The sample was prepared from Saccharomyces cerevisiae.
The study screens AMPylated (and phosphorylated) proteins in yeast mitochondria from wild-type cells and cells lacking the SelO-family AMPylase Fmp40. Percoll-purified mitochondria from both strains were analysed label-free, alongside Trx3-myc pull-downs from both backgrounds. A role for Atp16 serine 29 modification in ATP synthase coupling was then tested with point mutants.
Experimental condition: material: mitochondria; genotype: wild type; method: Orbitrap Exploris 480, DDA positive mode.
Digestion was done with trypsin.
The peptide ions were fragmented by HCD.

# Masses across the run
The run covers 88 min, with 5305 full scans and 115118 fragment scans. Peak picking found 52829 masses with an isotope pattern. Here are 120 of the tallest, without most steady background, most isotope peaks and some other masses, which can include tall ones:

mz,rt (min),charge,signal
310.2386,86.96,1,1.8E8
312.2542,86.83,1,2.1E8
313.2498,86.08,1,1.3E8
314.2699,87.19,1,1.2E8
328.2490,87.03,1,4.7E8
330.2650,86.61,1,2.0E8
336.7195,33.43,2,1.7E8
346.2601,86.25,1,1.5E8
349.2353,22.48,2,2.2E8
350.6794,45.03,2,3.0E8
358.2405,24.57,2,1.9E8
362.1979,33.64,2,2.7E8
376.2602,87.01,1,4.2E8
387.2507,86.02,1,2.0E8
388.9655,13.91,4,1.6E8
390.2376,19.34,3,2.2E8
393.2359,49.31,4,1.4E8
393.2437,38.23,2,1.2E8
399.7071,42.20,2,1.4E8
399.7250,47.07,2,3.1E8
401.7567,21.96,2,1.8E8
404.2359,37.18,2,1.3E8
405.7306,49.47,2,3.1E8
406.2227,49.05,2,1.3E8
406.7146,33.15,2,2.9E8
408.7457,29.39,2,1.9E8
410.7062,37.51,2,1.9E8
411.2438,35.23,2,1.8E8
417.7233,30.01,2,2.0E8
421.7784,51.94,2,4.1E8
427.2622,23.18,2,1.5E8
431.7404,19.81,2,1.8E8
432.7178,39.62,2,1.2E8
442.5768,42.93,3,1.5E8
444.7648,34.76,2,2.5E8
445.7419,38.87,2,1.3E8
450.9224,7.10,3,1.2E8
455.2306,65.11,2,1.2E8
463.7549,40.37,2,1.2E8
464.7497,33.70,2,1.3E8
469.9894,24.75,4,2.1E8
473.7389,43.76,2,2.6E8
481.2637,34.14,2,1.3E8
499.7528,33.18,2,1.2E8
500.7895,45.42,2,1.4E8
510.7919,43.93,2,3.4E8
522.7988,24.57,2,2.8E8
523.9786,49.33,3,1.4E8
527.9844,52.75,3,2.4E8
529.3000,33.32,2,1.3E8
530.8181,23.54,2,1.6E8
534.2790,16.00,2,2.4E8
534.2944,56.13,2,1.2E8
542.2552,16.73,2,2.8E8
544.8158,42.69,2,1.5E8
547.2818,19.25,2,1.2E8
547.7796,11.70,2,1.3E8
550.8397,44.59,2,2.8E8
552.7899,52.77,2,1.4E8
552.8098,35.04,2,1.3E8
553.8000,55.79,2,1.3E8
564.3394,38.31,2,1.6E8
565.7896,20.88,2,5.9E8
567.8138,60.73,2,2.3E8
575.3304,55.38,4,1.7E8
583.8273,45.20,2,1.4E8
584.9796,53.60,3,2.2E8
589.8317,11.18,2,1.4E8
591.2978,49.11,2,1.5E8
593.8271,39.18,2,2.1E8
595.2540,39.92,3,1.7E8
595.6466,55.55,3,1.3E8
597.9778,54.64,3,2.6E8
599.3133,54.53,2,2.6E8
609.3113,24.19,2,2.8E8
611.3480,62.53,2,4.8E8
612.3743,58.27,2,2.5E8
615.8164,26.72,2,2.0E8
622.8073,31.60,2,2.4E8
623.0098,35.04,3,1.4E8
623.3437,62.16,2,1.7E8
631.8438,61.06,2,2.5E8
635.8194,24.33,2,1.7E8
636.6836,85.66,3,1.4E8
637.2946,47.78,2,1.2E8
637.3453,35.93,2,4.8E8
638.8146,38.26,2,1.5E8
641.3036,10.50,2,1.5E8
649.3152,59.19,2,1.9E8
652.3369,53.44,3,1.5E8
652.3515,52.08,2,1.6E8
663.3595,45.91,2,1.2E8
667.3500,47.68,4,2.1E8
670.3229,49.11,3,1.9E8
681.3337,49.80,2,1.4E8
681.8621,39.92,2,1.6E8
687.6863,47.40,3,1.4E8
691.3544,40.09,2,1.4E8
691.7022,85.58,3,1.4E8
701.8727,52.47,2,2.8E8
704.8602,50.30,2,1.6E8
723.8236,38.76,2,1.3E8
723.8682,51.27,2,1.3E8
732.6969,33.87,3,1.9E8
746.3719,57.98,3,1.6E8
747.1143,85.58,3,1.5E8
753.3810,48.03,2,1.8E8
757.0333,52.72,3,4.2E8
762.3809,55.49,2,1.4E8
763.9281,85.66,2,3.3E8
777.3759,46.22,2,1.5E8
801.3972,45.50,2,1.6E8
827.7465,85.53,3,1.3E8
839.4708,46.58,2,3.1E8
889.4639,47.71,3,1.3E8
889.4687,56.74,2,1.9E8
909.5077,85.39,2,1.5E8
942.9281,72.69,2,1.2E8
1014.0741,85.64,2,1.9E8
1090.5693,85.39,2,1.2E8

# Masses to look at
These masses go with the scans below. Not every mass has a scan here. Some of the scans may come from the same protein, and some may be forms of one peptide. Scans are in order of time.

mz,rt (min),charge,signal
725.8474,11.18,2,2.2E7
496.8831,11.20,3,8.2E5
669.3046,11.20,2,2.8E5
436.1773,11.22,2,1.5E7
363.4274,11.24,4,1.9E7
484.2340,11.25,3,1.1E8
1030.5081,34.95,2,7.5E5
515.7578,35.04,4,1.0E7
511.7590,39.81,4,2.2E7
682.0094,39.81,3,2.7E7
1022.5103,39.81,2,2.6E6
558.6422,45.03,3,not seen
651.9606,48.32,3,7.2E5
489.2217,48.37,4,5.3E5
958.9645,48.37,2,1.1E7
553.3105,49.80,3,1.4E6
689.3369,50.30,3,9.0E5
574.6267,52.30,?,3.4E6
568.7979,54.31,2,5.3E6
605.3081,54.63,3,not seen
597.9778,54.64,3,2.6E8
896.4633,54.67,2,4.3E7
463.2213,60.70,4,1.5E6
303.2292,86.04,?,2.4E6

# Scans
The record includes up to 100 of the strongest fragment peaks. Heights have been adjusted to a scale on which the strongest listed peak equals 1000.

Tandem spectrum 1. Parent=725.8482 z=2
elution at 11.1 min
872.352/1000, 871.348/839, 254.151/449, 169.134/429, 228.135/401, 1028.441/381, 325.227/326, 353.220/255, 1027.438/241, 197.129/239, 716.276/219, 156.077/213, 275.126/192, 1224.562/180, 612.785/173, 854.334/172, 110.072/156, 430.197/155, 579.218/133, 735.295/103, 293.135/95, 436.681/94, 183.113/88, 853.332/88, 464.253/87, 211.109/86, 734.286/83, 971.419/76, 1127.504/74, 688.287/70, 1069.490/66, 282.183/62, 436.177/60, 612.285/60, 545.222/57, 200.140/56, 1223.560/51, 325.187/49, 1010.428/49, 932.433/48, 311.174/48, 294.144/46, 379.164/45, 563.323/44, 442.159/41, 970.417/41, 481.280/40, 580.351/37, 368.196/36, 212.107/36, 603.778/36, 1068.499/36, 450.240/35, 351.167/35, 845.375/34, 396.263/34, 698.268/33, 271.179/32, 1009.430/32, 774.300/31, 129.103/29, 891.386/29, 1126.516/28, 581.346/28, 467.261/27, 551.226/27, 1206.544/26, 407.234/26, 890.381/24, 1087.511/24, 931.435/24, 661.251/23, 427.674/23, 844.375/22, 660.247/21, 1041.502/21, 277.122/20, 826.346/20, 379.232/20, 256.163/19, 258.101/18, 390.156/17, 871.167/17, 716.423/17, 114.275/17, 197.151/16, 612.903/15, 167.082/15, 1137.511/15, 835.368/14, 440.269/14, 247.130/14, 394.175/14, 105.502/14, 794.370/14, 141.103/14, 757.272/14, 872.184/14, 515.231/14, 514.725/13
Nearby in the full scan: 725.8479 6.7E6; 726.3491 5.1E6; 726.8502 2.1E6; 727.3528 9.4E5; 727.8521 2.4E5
Peak annotations: {"y1": 156.077, "y2": 293.135, "y3": 430.197, "y4": 545.222, "y5": 660.247, "y6": 774.300, "y7": 871.348, "y7 2+": 436.177, "y8": 970.417, "y9": 1027.438, "y10": 1126.516, "y11": 1223.560, "y11 2+": 612.285, "b2": 228.135, "b3": 325.187, "b5": 481.280, "b6": 580.351, "y2-H2O": 275.126, "y6-NH3": 757.272, "y7-H2O": 853.332, "y9-H2O": 1009.430, "y11-NH3": 1206.544, "y11-NH3 2+": 603.778, "b2-NH3": 211.109, "b4-NH3": 407.234, "b5-NH3": 464.253, "b6-NH3": 563.323, "a2": 200.140, "PVG internal": 254.151, "NPV internal": 311.174, "PVGV internal": 353.220, "NPVG internal": 368.196, "DHH internal": 390.156, "PNDD internal": 442.159, "PNDDH internal": 579.218, "PNDDHH internal": 716.276, "H immonium": 110.072}
Match: LNPVGVPNDDHHH
Probability correct: 99%
Source protein: Cytochrome c oxidase subunit 4, mitochondrial (COX4, P04037)

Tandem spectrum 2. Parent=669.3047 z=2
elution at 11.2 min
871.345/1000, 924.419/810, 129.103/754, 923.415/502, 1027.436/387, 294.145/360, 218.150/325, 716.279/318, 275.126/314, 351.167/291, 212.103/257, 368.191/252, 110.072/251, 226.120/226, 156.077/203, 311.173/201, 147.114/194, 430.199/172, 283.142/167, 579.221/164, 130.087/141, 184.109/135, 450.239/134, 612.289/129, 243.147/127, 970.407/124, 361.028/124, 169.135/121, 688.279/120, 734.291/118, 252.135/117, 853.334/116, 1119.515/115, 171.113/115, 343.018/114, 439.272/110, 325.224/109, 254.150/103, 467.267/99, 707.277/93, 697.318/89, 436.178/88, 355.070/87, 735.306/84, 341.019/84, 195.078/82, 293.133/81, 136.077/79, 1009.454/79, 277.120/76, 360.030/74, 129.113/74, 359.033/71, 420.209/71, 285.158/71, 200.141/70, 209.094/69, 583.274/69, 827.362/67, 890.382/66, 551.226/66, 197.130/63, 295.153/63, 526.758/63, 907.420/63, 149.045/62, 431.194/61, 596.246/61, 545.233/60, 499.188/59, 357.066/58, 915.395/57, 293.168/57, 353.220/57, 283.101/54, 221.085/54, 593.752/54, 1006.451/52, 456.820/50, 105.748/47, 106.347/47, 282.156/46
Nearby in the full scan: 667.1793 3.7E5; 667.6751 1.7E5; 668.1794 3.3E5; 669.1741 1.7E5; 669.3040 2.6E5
Compared with scan 1, this peptide measures about 113.09 Da lighter. The two peak together, so the shorter may have broken off the longer in the ion source. The peaks in common include scan 1's y1, y2, y3, y7, y7 2+, y8, y9 and y11 2+. Shifted by that mass: scan 1's b3 to 212.103 (b2 here), b5 to 368.191 (b4 here), b6 to 467.267 (b5 here).
Peak annotations: {"y1": 156.077, "y2": 293.133, "y3": 430.199, "y7": 871.345, "y7 2+": 436.178, "y8": 970.407, "y9": 1027.436, "y11 2+": 612.289, "b2": 212.103, "b3": 311.173, "b4": 368.191, "b5": 467.267, "y2-H2O": 275.126, "y7-H2O": 853.334, "b2-NH3": 195.078, "b3-NH3": 294.145, "b4-NH3": 351.167, "b5-NH3": 450.239, "a2": 184.109, "PVG internal": 254.150, "PVGV internal": 353.220, "PNDDH internal": 579.221, "PNDDHH internal": 716.279, "H immonium": 110.072}
Match: NPVGVPNDDHHH
Probability correct: 99%
Source protein: Cytochrome c oxidase subunit 4, mitochondrial (COX4, P04037)

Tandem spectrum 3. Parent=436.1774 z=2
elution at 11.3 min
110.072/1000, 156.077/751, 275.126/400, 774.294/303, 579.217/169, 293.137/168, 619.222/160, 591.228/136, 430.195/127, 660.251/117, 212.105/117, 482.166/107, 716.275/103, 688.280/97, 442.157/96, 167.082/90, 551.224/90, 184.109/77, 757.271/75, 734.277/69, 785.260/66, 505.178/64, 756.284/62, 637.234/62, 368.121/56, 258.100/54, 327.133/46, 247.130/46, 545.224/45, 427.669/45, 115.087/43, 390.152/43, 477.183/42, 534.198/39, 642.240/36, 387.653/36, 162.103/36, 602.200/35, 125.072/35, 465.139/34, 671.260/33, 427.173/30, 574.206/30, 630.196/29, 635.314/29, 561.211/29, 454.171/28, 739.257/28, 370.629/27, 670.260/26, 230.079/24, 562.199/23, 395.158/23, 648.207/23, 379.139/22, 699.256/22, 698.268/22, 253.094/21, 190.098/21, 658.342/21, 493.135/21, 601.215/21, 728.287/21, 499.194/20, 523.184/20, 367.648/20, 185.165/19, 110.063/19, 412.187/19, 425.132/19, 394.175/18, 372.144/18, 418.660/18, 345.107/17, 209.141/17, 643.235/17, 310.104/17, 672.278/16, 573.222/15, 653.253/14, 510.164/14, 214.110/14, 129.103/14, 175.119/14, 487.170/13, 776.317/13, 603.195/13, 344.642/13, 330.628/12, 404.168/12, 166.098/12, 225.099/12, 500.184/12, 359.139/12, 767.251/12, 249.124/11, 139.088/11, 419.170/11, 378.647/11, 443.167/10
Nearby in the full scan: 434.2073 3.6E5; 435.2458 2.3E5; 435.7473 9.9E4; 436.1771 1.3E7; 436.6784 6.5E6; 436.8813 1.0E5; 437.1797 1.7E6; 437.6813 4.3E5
Against scan 2, this peptide measures about 466.25 Da lighter. The two peak together, so the shorter may have broken off the longer in the ion source. The peaks in common include scan 2's y1, y2 and y3.
Peak annotations: {"y1": 156.077, "y2": 293.137, "y3": 430.195, "y4": 545.224, "y5": 660.251, "y5 2+": 330.628, "y6": 774.294, "y6 2+": 387.653, "b2": 212.105, "b3": 327.133, "b4": 442.157, "b5": 579.217, "b6": 716.275, "y2-H2O": 275.126, "y3-H2O": 412.187, "y5-H2O": 642.240, "y6-H2O": 756.284, "y6-NH3": 757.271, "y6-H2O 2+": 378.647, "y6-NH3 2+": 379.139, "b3-NH3": 310.104, "b4-NH3": 425.132, "b5-H2O": 561.211, "b5-NH3": 562.199, "b6-H2O": 698.268, "b6-NH3": 699.256, "a2": 184.109, "a5": 551.224, "a6": 688.280, "parent-H2O 2+": 427.173, "parent-NH3 2+": 427.669, "DH-CO internal": 225.099, "ND internal": 230.079, "DH internal": 253.094, "NDD internal": 345.107, "DDH internal": 368.121, "DHH internal": 390.152, "NDDH internal": 482.166, "DDHH internal": 505.178, "H immonium": 110.072}
Match: PNDDHHH
Probability correct: 99%
Source protein: Cytochrome c oxidase subunit 4, mitochondrial (COX4, P04037)

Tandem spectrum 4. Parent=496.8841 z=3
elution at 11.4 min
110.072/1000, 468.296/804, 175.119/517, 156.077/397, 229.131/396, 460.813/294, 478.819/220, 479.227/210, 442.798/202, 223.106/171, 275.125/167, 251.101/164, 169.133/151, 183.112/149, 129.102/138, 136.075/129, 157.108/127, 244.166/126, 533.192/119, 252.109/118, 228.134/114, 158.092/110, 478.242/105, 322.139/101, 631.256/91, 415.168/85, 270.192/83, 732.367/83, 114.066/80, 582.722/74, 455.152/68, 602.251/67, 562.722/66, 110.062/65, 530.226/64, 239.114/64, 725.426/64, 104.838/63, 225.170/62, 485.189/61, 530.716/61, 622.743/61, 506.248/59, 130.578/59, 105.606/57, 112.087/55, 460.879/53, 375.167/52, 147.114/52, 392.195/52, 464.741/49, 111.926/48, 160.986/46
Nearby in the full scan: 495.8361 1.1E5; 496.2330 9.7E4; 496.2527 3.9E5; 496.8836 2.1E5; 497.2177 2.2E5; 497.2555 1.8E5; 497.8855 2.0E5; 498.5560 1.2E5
Peak annotations: {"y1": 156.077, "y7 2+": 455.152, "y9 2+": 533.192, "y10 2+": 582.722, "y11 2+": 631.256, "b2": 228.134, "y2-H2O": 275.125, "y11-NH3 2+": 622.743, "H immonium": 110.072}
Match: LNPVGVPNDDHHH, carrying a calcium ion in place of two protons (+37.947 Da) at an undetermined site
Probability correct: 40%
Source protein: Cytochrome c oxidase subunit 4, mitochondrial (COX4, P04037), if the peptide is right

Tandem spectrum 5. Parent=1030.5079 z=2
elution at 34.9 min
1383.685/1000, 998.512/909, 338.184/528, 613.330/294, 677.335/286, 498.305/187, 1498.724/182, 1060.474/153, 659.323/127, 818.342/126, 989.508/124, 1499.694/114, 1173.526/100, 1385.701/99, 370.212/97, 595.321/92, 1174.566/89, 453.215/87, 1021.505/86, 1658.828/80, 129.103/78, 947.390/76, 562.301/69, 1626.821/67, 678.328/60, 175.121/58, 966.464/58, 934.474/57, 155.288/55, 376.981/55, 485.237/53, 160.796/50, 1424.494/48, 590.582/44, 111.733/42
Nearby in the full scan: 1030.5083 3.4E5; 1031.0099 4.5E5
Peak annotations: {"y1": 175.121, "y2": 338.184, "y3": 453.215, "y6": 818.342, "y7": 947.390, "y8": 1060.474, "y11": 1383.685, "y12": 1498.724, "y13": 1626.821, "y16 2+": 966.464, "b5": 562.301, "b6": 677.335, "b4-CH4SO": 370.212, "b5-CH4SO": 498.305, "b6-H2O": 659.323, "b11-NH3 2+": 613.330, "parent-CH4SO 2+": 998.512, "parent-H2O 2+": 1021.505}
Match: KGTM[Oxidation]KDPIIIESYDDYR
Probability correct: 99%
Source protein: Cytochrome c oxidase subunit 4, mitochondrial (COX4, P04037)

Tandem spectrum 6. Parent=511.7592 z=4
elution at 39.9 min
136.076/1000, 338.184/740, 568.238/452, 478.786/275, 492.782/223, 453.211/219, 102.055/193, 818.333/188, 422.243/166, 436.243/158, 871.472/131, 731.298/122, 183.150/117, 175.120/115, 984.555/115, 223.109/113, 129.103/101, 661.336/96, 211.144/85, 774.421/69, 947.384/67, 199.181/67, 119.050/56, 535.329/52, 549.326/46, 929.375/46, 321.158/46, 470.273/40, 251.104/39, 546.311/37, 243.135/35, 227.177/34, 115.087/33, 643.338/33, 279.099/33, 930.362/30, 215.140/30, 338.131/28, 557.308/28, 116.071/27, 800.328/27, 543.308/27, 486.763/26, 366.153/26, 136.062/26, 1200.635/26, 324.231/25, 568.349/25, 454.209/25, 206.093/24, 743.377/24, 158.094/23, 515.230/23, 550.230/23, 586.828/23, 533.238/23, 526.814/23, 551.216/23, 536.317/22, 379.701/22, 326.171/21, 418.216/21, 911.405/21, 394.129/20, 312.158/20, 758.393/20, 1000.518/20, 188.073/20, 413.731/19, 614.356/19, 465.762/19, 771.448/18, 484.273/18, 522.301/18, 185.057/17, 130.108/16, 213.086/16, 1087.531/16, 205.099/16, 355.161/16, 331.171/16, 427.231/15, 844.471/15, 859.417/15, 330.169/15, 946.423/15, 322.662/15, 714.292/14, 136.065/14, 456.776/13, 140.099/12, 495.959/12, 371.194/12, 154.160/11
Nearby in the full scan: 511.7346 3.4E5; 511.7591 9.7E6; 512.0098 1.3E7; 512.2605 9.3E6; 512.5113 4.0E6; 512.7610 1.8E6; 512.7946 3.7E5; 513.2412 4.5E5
Against scan 5, the neutral mass is about 15.99 Da lighter. Recurring here: that scan's y1, y2, y3, y6 and y7. Shifted by that mass: that scan's b5 to 546.311, b6 to 661.336.
Peak annotations: {"y1": 175.120, "y2": 338.184, "y3": 453.211, "y4": 568.238, "y5": 731.298, "y5 2+": 366.153, "y6": 818.333, "y7": 947.384, "b4": 418.216, "b5": 546.311, "b6": 661.336, "b6 2+": 331.171, "b7": 758.393, "b7 2+": 379.701, "b8": 871.472, "b8 2+": 436.243, "b9": 984.555, "b9 2+": 492.782, "b10 2+": 549.326, "y1-NH3": 158.094, "y2-NH3": 321.158, "y4-H2O": 550.230, "y4-NH3": 551.216, "y6-H2O": 800.328, "y7-H2O": 929.375, "y7-NH3": 930.362, "b6-NH3 2+": 322.662, "b8-H2O 2+": 427.231, "b9-NH3 2+": 484.273, "PI-CO internal": 183.150, "II-CO internal": 199.181, "PI internal": 211.144, "DP internal": 213.086, "IE-CO internal": 215.140, "SY-CO internal": 223.109, "II internal": 227.177, "IE internal": 243.135, "SY internal": 251.104, "YD internal": 279.099, "IES-H2O internal": 312.158, "PII internal": 324.231, "DPI internal": 326.171, "IES internal": 330.169, "YDD internal": 394.129, "E immonium": 102.055, "Y immonium": 136.076}
Match: KGTMKDPIIIESYDDYR
Probability correct: 99%
Source protein: Cytochrome c oxidase subunit 4, mitochondrial (COX4, P04037)

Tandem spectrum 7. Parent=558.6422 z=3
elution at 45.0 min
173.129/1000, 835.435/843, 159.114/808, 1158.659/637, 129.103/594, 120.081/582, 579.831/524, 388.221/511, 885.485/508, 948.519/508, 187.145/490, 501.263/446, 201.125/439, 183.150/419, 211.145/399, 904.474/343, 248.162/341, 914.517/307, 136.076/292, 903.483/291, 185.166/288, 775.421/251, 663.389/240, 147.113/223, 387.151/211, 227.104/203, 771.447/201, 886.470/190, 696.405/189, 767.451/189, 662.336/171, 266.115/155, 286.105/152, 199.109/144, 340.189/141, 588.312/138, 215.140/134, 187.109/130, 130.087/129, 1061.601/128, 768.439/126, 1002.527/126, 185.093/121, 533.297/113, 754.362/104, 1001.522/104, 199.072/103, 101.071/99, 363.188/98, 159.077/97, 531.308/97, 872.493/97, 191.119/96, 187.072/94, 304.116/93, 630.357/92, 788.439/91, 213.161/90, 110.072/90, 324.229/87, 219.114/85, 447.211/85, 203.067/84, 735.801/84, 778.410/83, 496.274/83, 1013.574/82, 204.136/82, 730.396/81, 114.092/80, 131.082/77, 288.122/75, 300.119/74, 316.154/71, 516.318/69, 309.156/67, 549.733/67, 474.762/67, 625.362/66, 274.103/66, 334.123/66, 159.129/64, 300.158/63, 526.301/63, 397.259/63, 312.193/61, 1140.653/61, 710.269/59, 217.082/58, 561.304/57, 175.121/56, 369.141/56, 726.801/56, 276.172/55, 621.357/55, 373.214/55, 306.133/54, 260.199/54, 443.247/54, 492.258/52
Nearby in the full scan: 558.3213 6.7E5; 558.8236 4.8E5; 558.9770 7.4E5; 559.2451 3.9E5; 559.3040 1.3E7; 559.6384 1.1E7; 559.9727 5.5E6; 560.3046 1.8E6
Peak annotations: {"y1": 175.121, "y5": 588.312, "y7": 788.439, "y8": 885.485, "y8 2+": 443.247, "y9": 1013.574, "y12 2+": 730.396, "b2": 215.140, "a2": 187.145}
Match: TIM[Oxidation]WLKPTVNEVAR
Probability correct: 55%
Source protein: Cytochrome c oxidase subunit 4, mitochondrial (COX4, P04037), if the peptide is right

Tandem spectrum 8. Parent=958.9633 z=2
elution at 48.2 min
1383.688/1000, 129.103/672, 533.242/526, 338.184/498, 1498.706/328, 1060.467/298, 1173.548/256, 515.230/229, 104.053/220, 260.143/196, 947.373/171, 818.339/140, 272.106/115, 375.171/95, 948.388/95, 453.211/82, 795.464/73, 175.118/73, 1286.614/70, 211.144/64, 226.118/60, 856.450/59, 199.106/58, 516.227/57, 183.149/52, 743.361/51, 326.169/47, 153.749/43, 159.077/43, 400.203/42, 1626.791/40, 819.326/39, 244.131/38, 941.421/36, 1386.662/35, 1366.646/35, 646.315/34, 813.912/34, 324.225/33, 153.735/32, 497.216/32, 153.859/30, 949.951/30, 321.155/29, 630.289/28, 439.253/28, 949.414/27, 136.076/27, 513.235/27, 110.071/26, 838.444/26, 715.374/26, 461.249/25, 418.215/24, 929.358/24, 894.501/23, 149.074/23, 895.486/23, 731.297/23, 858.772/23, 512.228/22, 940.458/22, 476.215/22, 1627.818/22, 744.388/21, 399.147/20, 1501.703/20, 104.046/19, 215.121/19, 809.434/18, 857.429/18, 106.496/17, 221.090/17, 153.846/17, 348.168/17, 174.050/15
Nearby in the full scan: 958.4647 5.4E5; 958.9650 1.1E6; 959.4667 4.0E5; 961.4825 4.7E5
Peak annotations: {"y1": 175.118, "y2": 338.184, "y3": 453.211, "y5": 731.297, "y6": 818.339, "y7": 947.373, "y8": 1060.467, "y9": 1173.548, "y10": 1286.614, "y11": 1383.688, "y12": 1498.706, "y13": 1626.791, "y13 2+": 813.912, "b2": 159.077, "b4": 418.215, "b5": 533.242, "b6": 630.289, "b7": 743.361, "b8": 856.450, "y2-NH3": 321.155, "y7-H2O": 929.358, "y11-NH3": 1366.646, "b3-H2O": 272.106, "b4-H2O": 400.203, "b5-H2O": 515.230, "b8-H2O": 838.444, "parent-NH3 2+": 949.951, "PI-CO internal": 183.149, "PI internal": 211.144, "KD internal": 244.131, "MK internal": 260.143, "DPI internal": 326.169, "MKD internal": 375.171, "DPII internal": 439.253, "TMKD internal": 476.215, "M immonium": 104.053, "Y immonium": 136.076}
Match: GTMKDPIIIESYDDYR isolated at M+1
Probability correct: 99%
Source protein: Cytochrome c oxidase subunit 4, mitochondrial (COX4, P04037)

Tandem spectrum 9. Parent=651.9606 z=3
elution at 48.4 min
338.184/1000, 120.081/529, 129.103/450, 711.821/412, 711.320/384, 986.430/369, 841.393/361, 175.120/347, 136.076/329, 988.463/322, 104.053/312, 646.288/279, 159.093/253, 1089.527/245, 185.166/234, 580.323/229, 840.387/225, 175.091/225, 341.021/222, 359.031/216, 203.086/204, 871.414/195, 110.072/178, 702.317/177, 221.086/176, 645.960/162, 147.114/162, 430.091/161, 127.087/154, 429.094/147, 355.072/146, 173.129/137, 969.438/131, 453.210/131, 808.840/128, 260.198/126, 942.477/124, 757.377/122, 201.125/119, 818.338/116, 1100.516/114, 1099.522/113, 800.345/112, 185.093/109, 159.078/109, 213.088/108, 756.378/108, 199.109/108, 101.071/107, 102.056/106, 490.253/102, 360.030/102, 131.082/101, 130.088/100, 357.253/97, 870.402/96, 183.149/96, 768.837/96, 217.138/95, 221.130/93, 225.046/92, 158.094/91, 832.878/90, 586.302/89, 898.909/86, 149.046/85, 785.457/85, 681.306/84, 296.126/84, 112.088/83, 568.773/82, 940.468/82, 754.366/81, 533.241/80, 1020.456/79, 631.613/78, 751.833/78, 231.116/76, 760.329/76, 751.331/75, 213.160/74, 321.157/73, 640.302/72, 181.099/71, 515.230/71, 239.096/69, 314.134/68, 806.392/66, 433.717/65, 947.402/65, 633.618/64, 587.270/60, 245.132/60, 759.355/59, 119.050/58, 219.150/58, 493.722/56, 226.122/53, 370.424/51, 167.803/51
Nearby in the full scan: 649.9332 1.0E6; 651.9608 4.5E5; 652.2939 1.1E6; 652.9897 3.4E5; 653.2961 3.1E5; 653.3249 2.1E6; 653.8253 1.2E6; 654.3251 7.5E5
Compared with scan 6, this peptide measures about 90.15 Da lighter. Recurring here: that scan's y1, y2, y3 and y6.
Peak annotations: {"y1": 175.120, "y2": 338.184, "y3": 453.210, "y6": 818.338, "y11 2+": 711.320, "y12 2+": 768.837, "y13 2+": 832.878, "b2": 159.078, "b5": 533.241, "b10 2+": 568.773, "b13 2+": 751.331, "b14 2+": 808.840, "y1-NH3": 158.094, "y2-NH3": 321.157, "y11-H2O 2+": 702.317, "y12-NH3 2+": 760.329, "b5-H2O": 515.230, "b14-NH3 2+": 800.345, "a2": 131.082, "parent-H2O 3+": 645.960, "parent-NH3 3+": 646.288, "M immonium": 104.053, "R-NH3 immonium": 112.088, "Y immonium": 136.076, "y11 2+ M+1": 711.821, "b13 2+ M+1": 751.833}
Match: GTMKDPIIIESYDDYR with a calcium ion in place of two protons (+37.947 Da); the site is not settled
Probability correct: 90%
Source protein: Cytochrome c oxidase subunit 4, mitochondrial (COX4, P04037)

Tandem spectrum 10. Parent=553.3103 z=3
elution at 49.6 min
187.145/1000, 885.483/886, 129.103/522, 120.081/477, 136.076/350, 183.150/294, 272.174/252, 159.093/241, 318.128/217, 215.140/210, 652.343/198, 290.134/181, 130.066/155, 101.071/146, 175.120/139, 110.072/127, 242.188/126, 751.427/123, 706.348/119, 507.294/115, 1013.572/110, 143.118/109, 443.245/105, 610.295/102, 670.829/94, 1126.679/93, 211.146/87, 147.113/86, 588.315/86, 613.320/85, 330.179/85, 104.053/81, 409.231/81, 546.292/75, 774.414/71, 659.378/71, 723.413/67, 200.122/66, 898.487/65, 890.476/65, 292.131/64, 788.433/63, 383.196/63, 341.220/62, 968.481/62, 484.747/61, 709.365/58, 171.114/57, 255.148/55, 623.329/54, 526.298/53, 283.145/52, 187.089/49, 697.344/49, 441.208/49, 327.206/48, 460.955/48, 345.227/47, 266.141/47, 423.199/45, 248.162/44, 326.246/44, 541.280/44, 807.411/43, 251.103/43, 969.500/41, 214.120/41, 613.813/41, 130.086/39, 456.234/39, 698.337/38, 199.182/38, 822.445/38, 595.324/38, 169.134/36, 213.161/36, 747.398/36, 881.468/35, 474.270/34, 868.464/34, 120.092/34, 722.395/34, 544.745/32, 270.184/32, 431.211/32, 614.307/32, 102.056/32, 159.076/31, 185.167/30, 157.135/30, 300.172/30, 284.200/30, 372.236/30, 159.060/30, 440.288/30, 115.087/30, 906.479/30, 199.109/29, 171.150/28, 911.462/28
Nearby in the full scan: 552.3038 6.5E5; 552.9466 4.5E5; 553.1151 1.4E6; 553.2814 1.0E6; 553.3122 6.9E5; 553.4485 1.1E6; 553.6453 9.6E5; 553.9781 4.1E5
Peak annotations: {"y1": 175.120, "y3": 345.227, "y4": 474.270, "y5": 588.315, "y7": 788.433, "y8": 885.483, "y8 2+": 443.245, "y9": 1013.572, "y9 2+": 507.294, "y12 2+": 722.395, "b2": 215.140, "y8-NH3": 868.464, "a2": 187.145, "KPT internal": 327.206, "IMW internal": 431.211, "LKPT internal": 440.288, "E immonium": 102.056, "M immonium": 104.053, "W immonium": 159.093}
Match: TIMWLKPTVNEVAR
Probability correct: 99%
Source protein: Cytochrome c oxidase subunit 4, mitochondrial (COX4, P04037)

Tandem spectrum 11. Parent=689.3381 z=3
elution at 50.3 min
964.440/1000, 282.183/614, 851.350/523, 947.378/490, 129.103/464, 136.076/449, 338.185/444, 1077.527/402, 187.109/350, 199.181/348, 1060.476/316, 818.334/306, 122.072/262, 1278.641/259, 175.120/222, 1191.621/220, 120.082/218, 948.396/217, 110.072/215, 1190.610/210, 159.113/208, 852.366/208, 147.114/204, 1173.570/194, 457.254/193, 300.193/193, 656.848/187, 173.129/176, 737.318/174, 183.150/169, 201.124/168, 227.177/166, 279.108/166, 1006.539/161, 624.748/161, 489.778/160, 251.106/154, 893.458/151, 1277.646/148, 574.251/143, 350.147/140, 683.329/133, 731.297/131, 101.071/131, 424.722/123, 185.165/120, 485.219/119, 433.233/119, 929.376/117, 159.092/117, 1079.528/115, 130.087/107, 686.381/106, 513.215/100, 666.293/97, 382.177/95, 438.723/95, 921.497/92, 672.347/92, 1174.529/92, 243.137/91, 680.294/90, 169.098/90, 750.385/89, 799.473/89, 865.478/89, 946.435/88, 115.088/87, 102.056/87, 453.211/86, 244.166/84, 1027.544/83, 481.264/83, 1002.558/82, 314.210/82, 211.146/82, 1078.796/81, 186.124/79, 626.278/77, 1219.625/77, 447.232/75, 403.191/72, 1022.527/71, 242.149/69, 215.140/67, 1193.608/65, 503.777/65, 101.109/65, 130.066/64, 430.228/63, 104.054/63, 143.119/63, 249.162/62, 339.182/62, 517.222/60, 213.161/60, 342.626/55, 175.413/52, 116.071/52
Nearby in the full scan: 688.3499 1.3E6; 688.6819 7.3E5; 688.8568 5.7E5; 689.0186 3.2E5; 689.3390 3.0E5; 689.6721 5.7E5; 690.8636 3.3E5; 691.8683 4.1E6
Against scan 6, this peptide measures about 21.98 Da heavier. Recurring here: scan 6's y1, y2, y3, y5, y6 and y7. Shifted by that mass, divided by the ion's charge: scan 6's b6 to 683.329, b8 to 893.458, b8 2+ to 447.232, b9 to 1006.539, b9 2+ to 503.777.
Peak annotations: {"y1": 175.120, "y2": 338.185, "y3": 453.211, "y5": 731.297, "y6": 818.334, "y7": 947.378, "y8": 1060.476, "b2": 186.124, "b6": 683.329, "b8": 893.458, "b8 2+": 447.232, "b9": 1006.539, "b9 2+": 503.777, "b16 2+": 946.435, "y7-H2O": 929.376, "b2-NH3": 169.098, "b6-NH3": 666.293, "b7-NH3 2+": 382.177, "b8-NH3 2+": 438.723, "a1": 101.109, "E immonium": 102.056, "M immonium": 104.054, "Y immonium": 136.076}
Match: KGTMKDPIIIESYDDYR + a sodium ion in place of a proton (+21.982 Da) (site open)
Probability correct: 90%
Source protein: Cytochrome c oxidase subunit 4, mitochondrial (COX4, P04037)

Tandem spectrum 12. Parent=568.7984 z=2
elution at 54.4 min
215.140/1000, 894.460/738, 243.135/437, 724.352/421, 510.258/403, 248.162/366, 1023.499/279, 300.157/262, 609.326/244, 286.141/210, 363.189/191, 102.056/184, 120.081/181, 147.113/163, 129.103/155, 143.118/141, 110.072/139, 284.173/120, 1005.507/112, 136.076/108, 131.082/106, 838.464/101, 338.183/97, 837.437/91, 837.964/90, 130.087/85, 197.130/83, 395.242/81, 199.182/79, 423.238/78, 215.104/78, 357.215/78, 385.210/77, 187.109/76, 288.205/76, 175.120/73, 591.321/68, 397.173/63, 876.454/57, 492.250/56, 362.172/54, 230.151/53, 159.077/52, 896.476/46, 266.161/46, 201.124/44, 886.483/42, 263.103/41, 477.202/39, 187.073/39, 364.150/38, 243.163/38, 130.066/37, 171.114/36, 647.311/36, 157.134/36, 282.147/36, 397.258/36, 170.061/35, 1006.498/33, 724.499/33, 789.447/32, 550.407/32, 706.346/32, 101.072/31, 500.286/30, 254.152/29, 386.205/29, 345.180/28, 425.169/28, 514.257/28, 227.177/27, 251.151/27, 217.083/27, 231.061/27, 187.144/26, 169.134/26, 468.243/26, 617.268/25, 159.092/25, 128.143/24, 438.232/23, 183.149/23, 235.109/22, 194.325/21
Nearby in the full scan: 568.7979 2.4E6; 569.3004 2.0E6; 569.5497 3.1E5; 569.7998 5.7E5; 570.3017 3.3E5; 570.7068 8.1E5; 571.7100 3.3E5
Peak annotations: {"y1": 147.113, "y2": 248.162, "y3": 363.189, "y4": 510.258, "y5": 609.326, "y6": 724.352, "y7": 837.437, "y8": 894.460, "y9": 1023.499, "b2": 243.135, "b3": 300.157, "y1-H2O": 129.103, "y1-NH3": 130.087, "y2-H2O": 230.151, "y3-H2O": 345.180, "y4-H2O": 492.250, "y5-H2O": 591.321, "y6-H2O": 706.346, "y8-H2O": 876.454, "b3-H2O": 282.147, "a2": 215.140, "GI-CO internal": 143.118, "EG-CO internal": 159.077, "GI internal": 171.114, "EG internal": 187.073, "DV-CO internal": 187.109, "DV internal": 215.104, "DT internal": 217.083, "FD-CO internal": 235.109, "FD internal": 263.103, "GID internal": 286.141, "DVF internal": 362.172, "FDT internal": 364.150, "GIDV internal": 385.210, "DVFD internal": 477.202, "E immonium": 102.056, "F immonium": 120.081}
Match: LEGIDVFDTK
Probability correct: 99%
Source protein: Cytochrome c oxidase subunit 4, mitochondrial (COX4, P04037)

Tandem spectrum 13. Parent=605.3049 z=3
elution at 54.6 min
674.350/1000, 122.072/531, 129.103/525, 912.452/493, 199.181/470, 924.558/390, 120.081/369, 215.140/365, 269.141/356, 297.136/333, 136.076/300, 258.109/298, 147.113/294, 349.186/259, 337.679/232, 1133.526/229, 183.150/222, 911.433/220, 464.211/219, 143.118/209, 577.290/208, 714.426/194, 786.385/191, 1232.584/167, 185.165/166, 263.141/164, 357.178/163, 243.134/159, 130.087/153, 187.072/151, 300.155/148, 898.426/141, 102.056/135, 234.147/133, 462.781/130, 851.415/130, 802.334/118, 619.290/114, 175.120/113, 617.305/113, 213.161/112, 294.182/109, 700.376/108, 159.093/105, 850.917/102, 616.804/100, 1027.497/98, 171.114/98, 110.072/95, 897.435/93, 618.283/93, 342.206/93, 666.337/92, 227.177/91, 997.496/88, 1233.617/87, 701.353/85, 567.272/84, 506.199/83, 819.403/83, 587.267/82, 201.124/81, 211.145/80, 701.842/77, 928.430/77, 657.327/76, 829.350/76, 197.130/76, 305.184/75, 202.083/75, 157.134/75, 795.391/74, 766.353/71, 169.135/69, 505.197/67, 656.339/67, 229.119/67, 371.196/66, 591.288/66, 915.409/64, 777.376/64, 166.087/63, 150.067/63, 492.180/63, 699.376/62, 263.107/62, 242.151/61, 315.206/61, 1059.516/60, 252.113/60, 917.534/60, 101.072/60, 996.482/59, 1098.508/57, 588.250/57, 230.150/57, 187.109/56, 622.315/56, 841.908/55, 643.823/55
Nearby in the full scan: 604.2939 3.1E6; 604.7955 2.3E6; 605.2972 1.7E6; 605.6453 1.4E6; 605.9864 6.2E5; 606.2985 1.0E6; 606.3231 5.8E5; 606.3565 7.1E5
Peak annotations: {"y1": 175.120, "y3": 349.186, "y4": 464.211, "y5": 577.290, "y6": 674.350, "y6 2+": 337.679, "y11 2+": 643.823, "y14 2+": 786.385, "y15 2+": 850.917, "b2": 243.134, "b3": 300.155, "y3-H2O 2+": 166.087, "y6-H2O": 656.339, "y6-NH3": 657.327, "y14-H2O 2+": 777.376, "y15-H2O 2+": 841.908, "a2": 215.140, "E immonium": 102.056, "F immonium": 120.081, "y15 2+ M+1": 851.415}
Match: LEGIDVFDTKPLDSSR, carrying a sodium ion in place of a proton (+21.982 Da) at an undetermined site
Probability correct: 90%
Source protein: Cytochrome c oxidase subunit 4, mitochondrial (COX4, P04037)

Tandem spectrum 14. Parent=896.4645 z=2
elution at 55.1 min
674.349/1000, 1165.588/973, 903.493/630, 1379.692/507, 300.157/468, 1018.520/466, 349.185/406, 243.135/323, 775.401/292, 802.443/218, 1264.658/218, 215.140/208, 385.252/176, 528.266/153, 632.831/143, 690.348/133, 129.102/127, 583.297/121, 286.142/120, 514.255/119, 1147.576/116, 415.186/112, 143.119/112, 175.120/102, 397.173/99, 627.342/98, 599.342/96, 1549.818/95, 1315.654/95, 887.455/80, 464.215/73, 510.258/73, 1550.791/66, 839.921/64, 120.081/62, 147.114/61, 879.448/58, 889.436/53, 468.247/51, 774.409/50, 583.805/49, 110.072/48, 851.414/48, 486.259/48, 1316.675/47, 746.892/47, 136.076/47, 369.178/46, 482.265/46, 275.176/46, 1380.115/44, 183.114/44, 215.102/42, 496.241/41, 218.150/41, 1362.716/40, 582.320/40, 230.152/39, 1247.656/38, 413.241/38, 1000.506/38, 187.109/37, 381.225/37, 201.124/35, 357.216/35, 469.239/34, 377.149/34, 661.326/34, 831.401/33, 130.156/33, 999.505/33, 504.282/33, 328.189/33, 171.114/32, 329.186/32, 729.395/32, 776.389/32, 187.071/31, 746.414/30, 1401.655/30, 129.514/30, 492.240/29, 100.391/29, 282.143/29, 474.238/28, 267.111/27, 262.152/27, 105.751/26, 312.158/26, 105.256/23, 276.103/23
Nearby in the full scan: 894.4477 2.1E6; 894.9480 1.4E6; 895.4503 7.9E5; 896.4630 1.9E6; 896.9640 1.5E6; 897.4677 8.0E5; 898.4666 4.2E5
Against scan 13, the neutral mass is about 21.98 Da lighter. Recurring here: scan 13's b2, b3, y1, y3, y4 and y6. Moved by the same mass, divided by the ion's charge: that scan's y11 2+ to 632.831, y14 2+ to 775.401, y15 2+ to 839.921.
Peak annotations: {"y1": 175.120, "y2": 262.152, "y3": 349.185, "y4": 464.215, "y6": 674.349, "y7": 802.443, "y8": 903.493, "y9": 1018.520, "y10": 1165.588, "y10 2+": 583.297, "y11": 1264.658, "y11 2+": 632.831, "y12": 1379.692, "y12 2+": 690.348, "y13 2+": 746.892, "y14 2+": 775.401, "y15 2+": 839.921, "b2": 243.135, "b3": 300.157, "b4": 413.241, "b5": 528.266, "b6": 627.342, "b7": 774.409, "b8": 889.436, "y9-H2O": 1000.506, "y10-H2O": 1147.576, "y15-NH3 2+": 831.401, "b3-H2O": 282.143, "b5-H2O": 510.258, "a2": 215.140, "a6": 599.342, "a7": 746.414, "parent-H2O 2+": 887.455, "GI-CO internal": 143.119, "GI internal": 171.114, "EG internal": 187.071, "DV-CO internal": 187.109, "DV internal": 215.102, "TK internal": 230.152, "GID internal": 286.142, "IDV internal": 328.189, "EGID internal": 415.186, "F immonium": 120.081}
Match: LEGIDVFDTKPLDSSR
Probability correct: 99%
Source protein: Cytochrome c oxidase subunit 4, mitochondrial (COX4, P04037)

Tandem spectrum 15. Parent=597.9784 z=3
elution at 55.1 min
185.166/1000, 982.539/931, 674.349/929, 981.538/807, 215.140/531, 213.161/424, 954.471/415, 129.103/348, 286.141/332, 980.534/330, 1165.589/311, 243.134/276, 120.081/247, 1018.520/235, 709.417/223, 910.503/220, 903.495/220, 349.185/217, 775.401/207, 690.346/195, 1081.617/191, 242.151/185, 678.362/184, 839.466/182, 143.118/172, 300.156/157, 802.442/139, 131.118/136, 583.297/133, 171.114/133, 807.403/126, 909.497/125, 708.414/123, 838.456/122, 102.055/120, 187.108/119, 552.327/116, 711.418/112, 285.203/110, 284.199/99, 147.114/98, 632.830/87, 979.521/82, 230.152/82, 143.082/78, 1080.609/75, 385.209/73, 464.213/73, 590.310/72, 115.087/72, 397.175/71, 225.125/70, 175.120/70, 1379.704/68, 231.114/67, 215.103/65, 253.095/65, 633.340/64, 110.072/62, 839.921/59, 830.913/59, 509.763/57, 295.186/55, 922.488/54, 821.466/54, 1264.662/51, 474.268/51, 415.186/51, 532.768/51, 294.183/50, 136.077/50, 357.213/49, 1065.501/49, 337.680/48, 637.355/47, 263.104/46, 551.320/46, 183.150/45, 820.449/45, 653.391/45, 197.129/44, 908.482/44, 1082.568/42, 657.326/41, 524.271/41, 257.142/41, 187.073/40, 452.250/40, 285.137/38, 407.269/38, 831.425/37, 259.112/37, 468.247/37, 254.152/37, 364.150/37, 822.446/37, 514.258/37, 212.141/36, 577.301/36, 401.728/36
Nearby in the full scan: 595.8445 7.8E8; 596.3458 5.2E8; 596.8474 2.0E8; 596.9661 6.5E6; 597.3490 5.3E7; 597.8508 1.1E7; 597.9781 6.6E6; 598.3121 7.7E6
Same neutral mass as scan 14, in a different charge state and at about the same time. The peaks in common include scan 14's y9, y10, y10 2+, y11, y11 2+, y12 2+, y14 2+ and y15 2+.
Peak annotations: {"y1": 175.120, "y3": 349.185, "y4": 464.213, "y5": 577.301, "y6": 674.349, "y6 2+": 337.680, "y7": 802.442, "y7 2+": 401.728, "y8": 903.495, "y8 2+": 452.250, "y9": 1018.520, "y9 2+": 509.763, "y10": 1165.589, "y10 2+": 583.297, "y11": 1264.662, "y11 2+": 632.830, "y12 2+": 690.346, "y14 2+": 775.401, "y15 2+": 839.921, "b2": 243.134, "b3": 300.156, "y6-NH3": 657.326, "y15-H2O 2+": 830.913, "b2-H2O": 225.125, "a2": 215.140, "GID internal": 286.141, "FDT internal": 364.150, "GIDV internal": 385.209, "EGID internal": 415.186, "E immonium": 102.055, "F immonium": 120.081}
Match: LEGIDVFDTKPLDSSR
Probability correct: 99%
Source protein: Cytochrome c oxidase subunit 4, mitochondrial (COX4, P04037)

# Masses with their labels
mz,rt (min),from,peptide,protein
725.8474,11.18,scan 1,LNPVGVPNDDHHH,COX4
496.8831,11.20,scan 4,"LNPVGVPNDDHHH, carrying a calcium ion in place of two protons (+37.947 Da) at an undetermined site (only a guess)","COX4, if the peptide is right"
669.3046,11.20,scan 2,NPVGVPNDDHHH,COX4
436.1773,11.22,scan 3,PNDDHHH,COX4
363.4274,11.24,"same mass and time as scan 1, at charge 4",LNPVGVPNDDHHH,COX4
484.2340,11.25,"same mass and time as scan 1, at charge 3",LNPVGVPNDDHHH,COX4
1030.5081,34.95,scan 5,KGTM[Oxidation]KDPIIIESYDDYR,COX4
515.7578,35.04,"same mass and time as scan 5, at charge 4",KGTM[Oxidation]KDPIIIESYDDYR,COX4
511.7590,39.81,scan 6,KGTMKDPIIIESYDDYR,COX4
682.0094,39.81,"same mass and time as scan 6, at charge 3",KGTMKDPIIIESYDDYR,COX4
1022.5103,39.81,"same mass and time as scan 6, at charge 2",KGTMKDPIIIESYDDYR,COX4
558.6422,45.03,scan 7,TIM[Oxidation]WLKPTVNEVAR (uncertain),"COX4, if the peptide is right"
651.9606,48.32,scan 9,"GTMKDPIIIESYDDYR, carrying a calcium ion in place of two protons (+37.947 Da) at an undetermined site",COX4
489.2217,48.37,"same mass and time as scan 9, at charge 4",GTMKDPIIIESYDDYR with a calcium ion in place of two protons (+37.947 Da) (unlocalised),COX4
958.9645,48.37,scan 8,GTMKDPIIIESYDDYR isolated at M+1,COX4
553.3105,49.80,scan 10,TIMWLKPTVNEVAR,COX4
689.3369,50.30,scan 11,"KGTMKDPIIIESYDDYR, carrying a sodium ion in place of a proton (+21.982 Da) at an undetermined site",COX4
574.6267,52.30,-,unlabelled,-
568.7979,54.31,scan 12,LEGIDVFDTK,COX4
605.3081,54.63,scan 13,LEGIDVFDTKPLDSSR + a sodium ion in place of a proton (+21.982 Da) (site open),COX4
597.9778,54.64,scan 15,LEGIDVFDTKPLDSSR,COX4
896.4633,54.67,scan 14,LEGIDVFDTKPLDSSR,COX4
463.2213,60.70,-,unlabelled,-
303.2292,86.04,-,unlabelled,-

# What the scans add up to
- Scans 1, 2, 3, 5, 6, 8, 9, 10, 11, 12, 13, 14 and 15: 8 peptides of Cytochrome c oxidase subunit 4, mitochondrial (COX4, P04037). These scans cover residues 75-107, 120-133 and 143-155 of its 155 residues. Scans 4 and 7 may belong here too.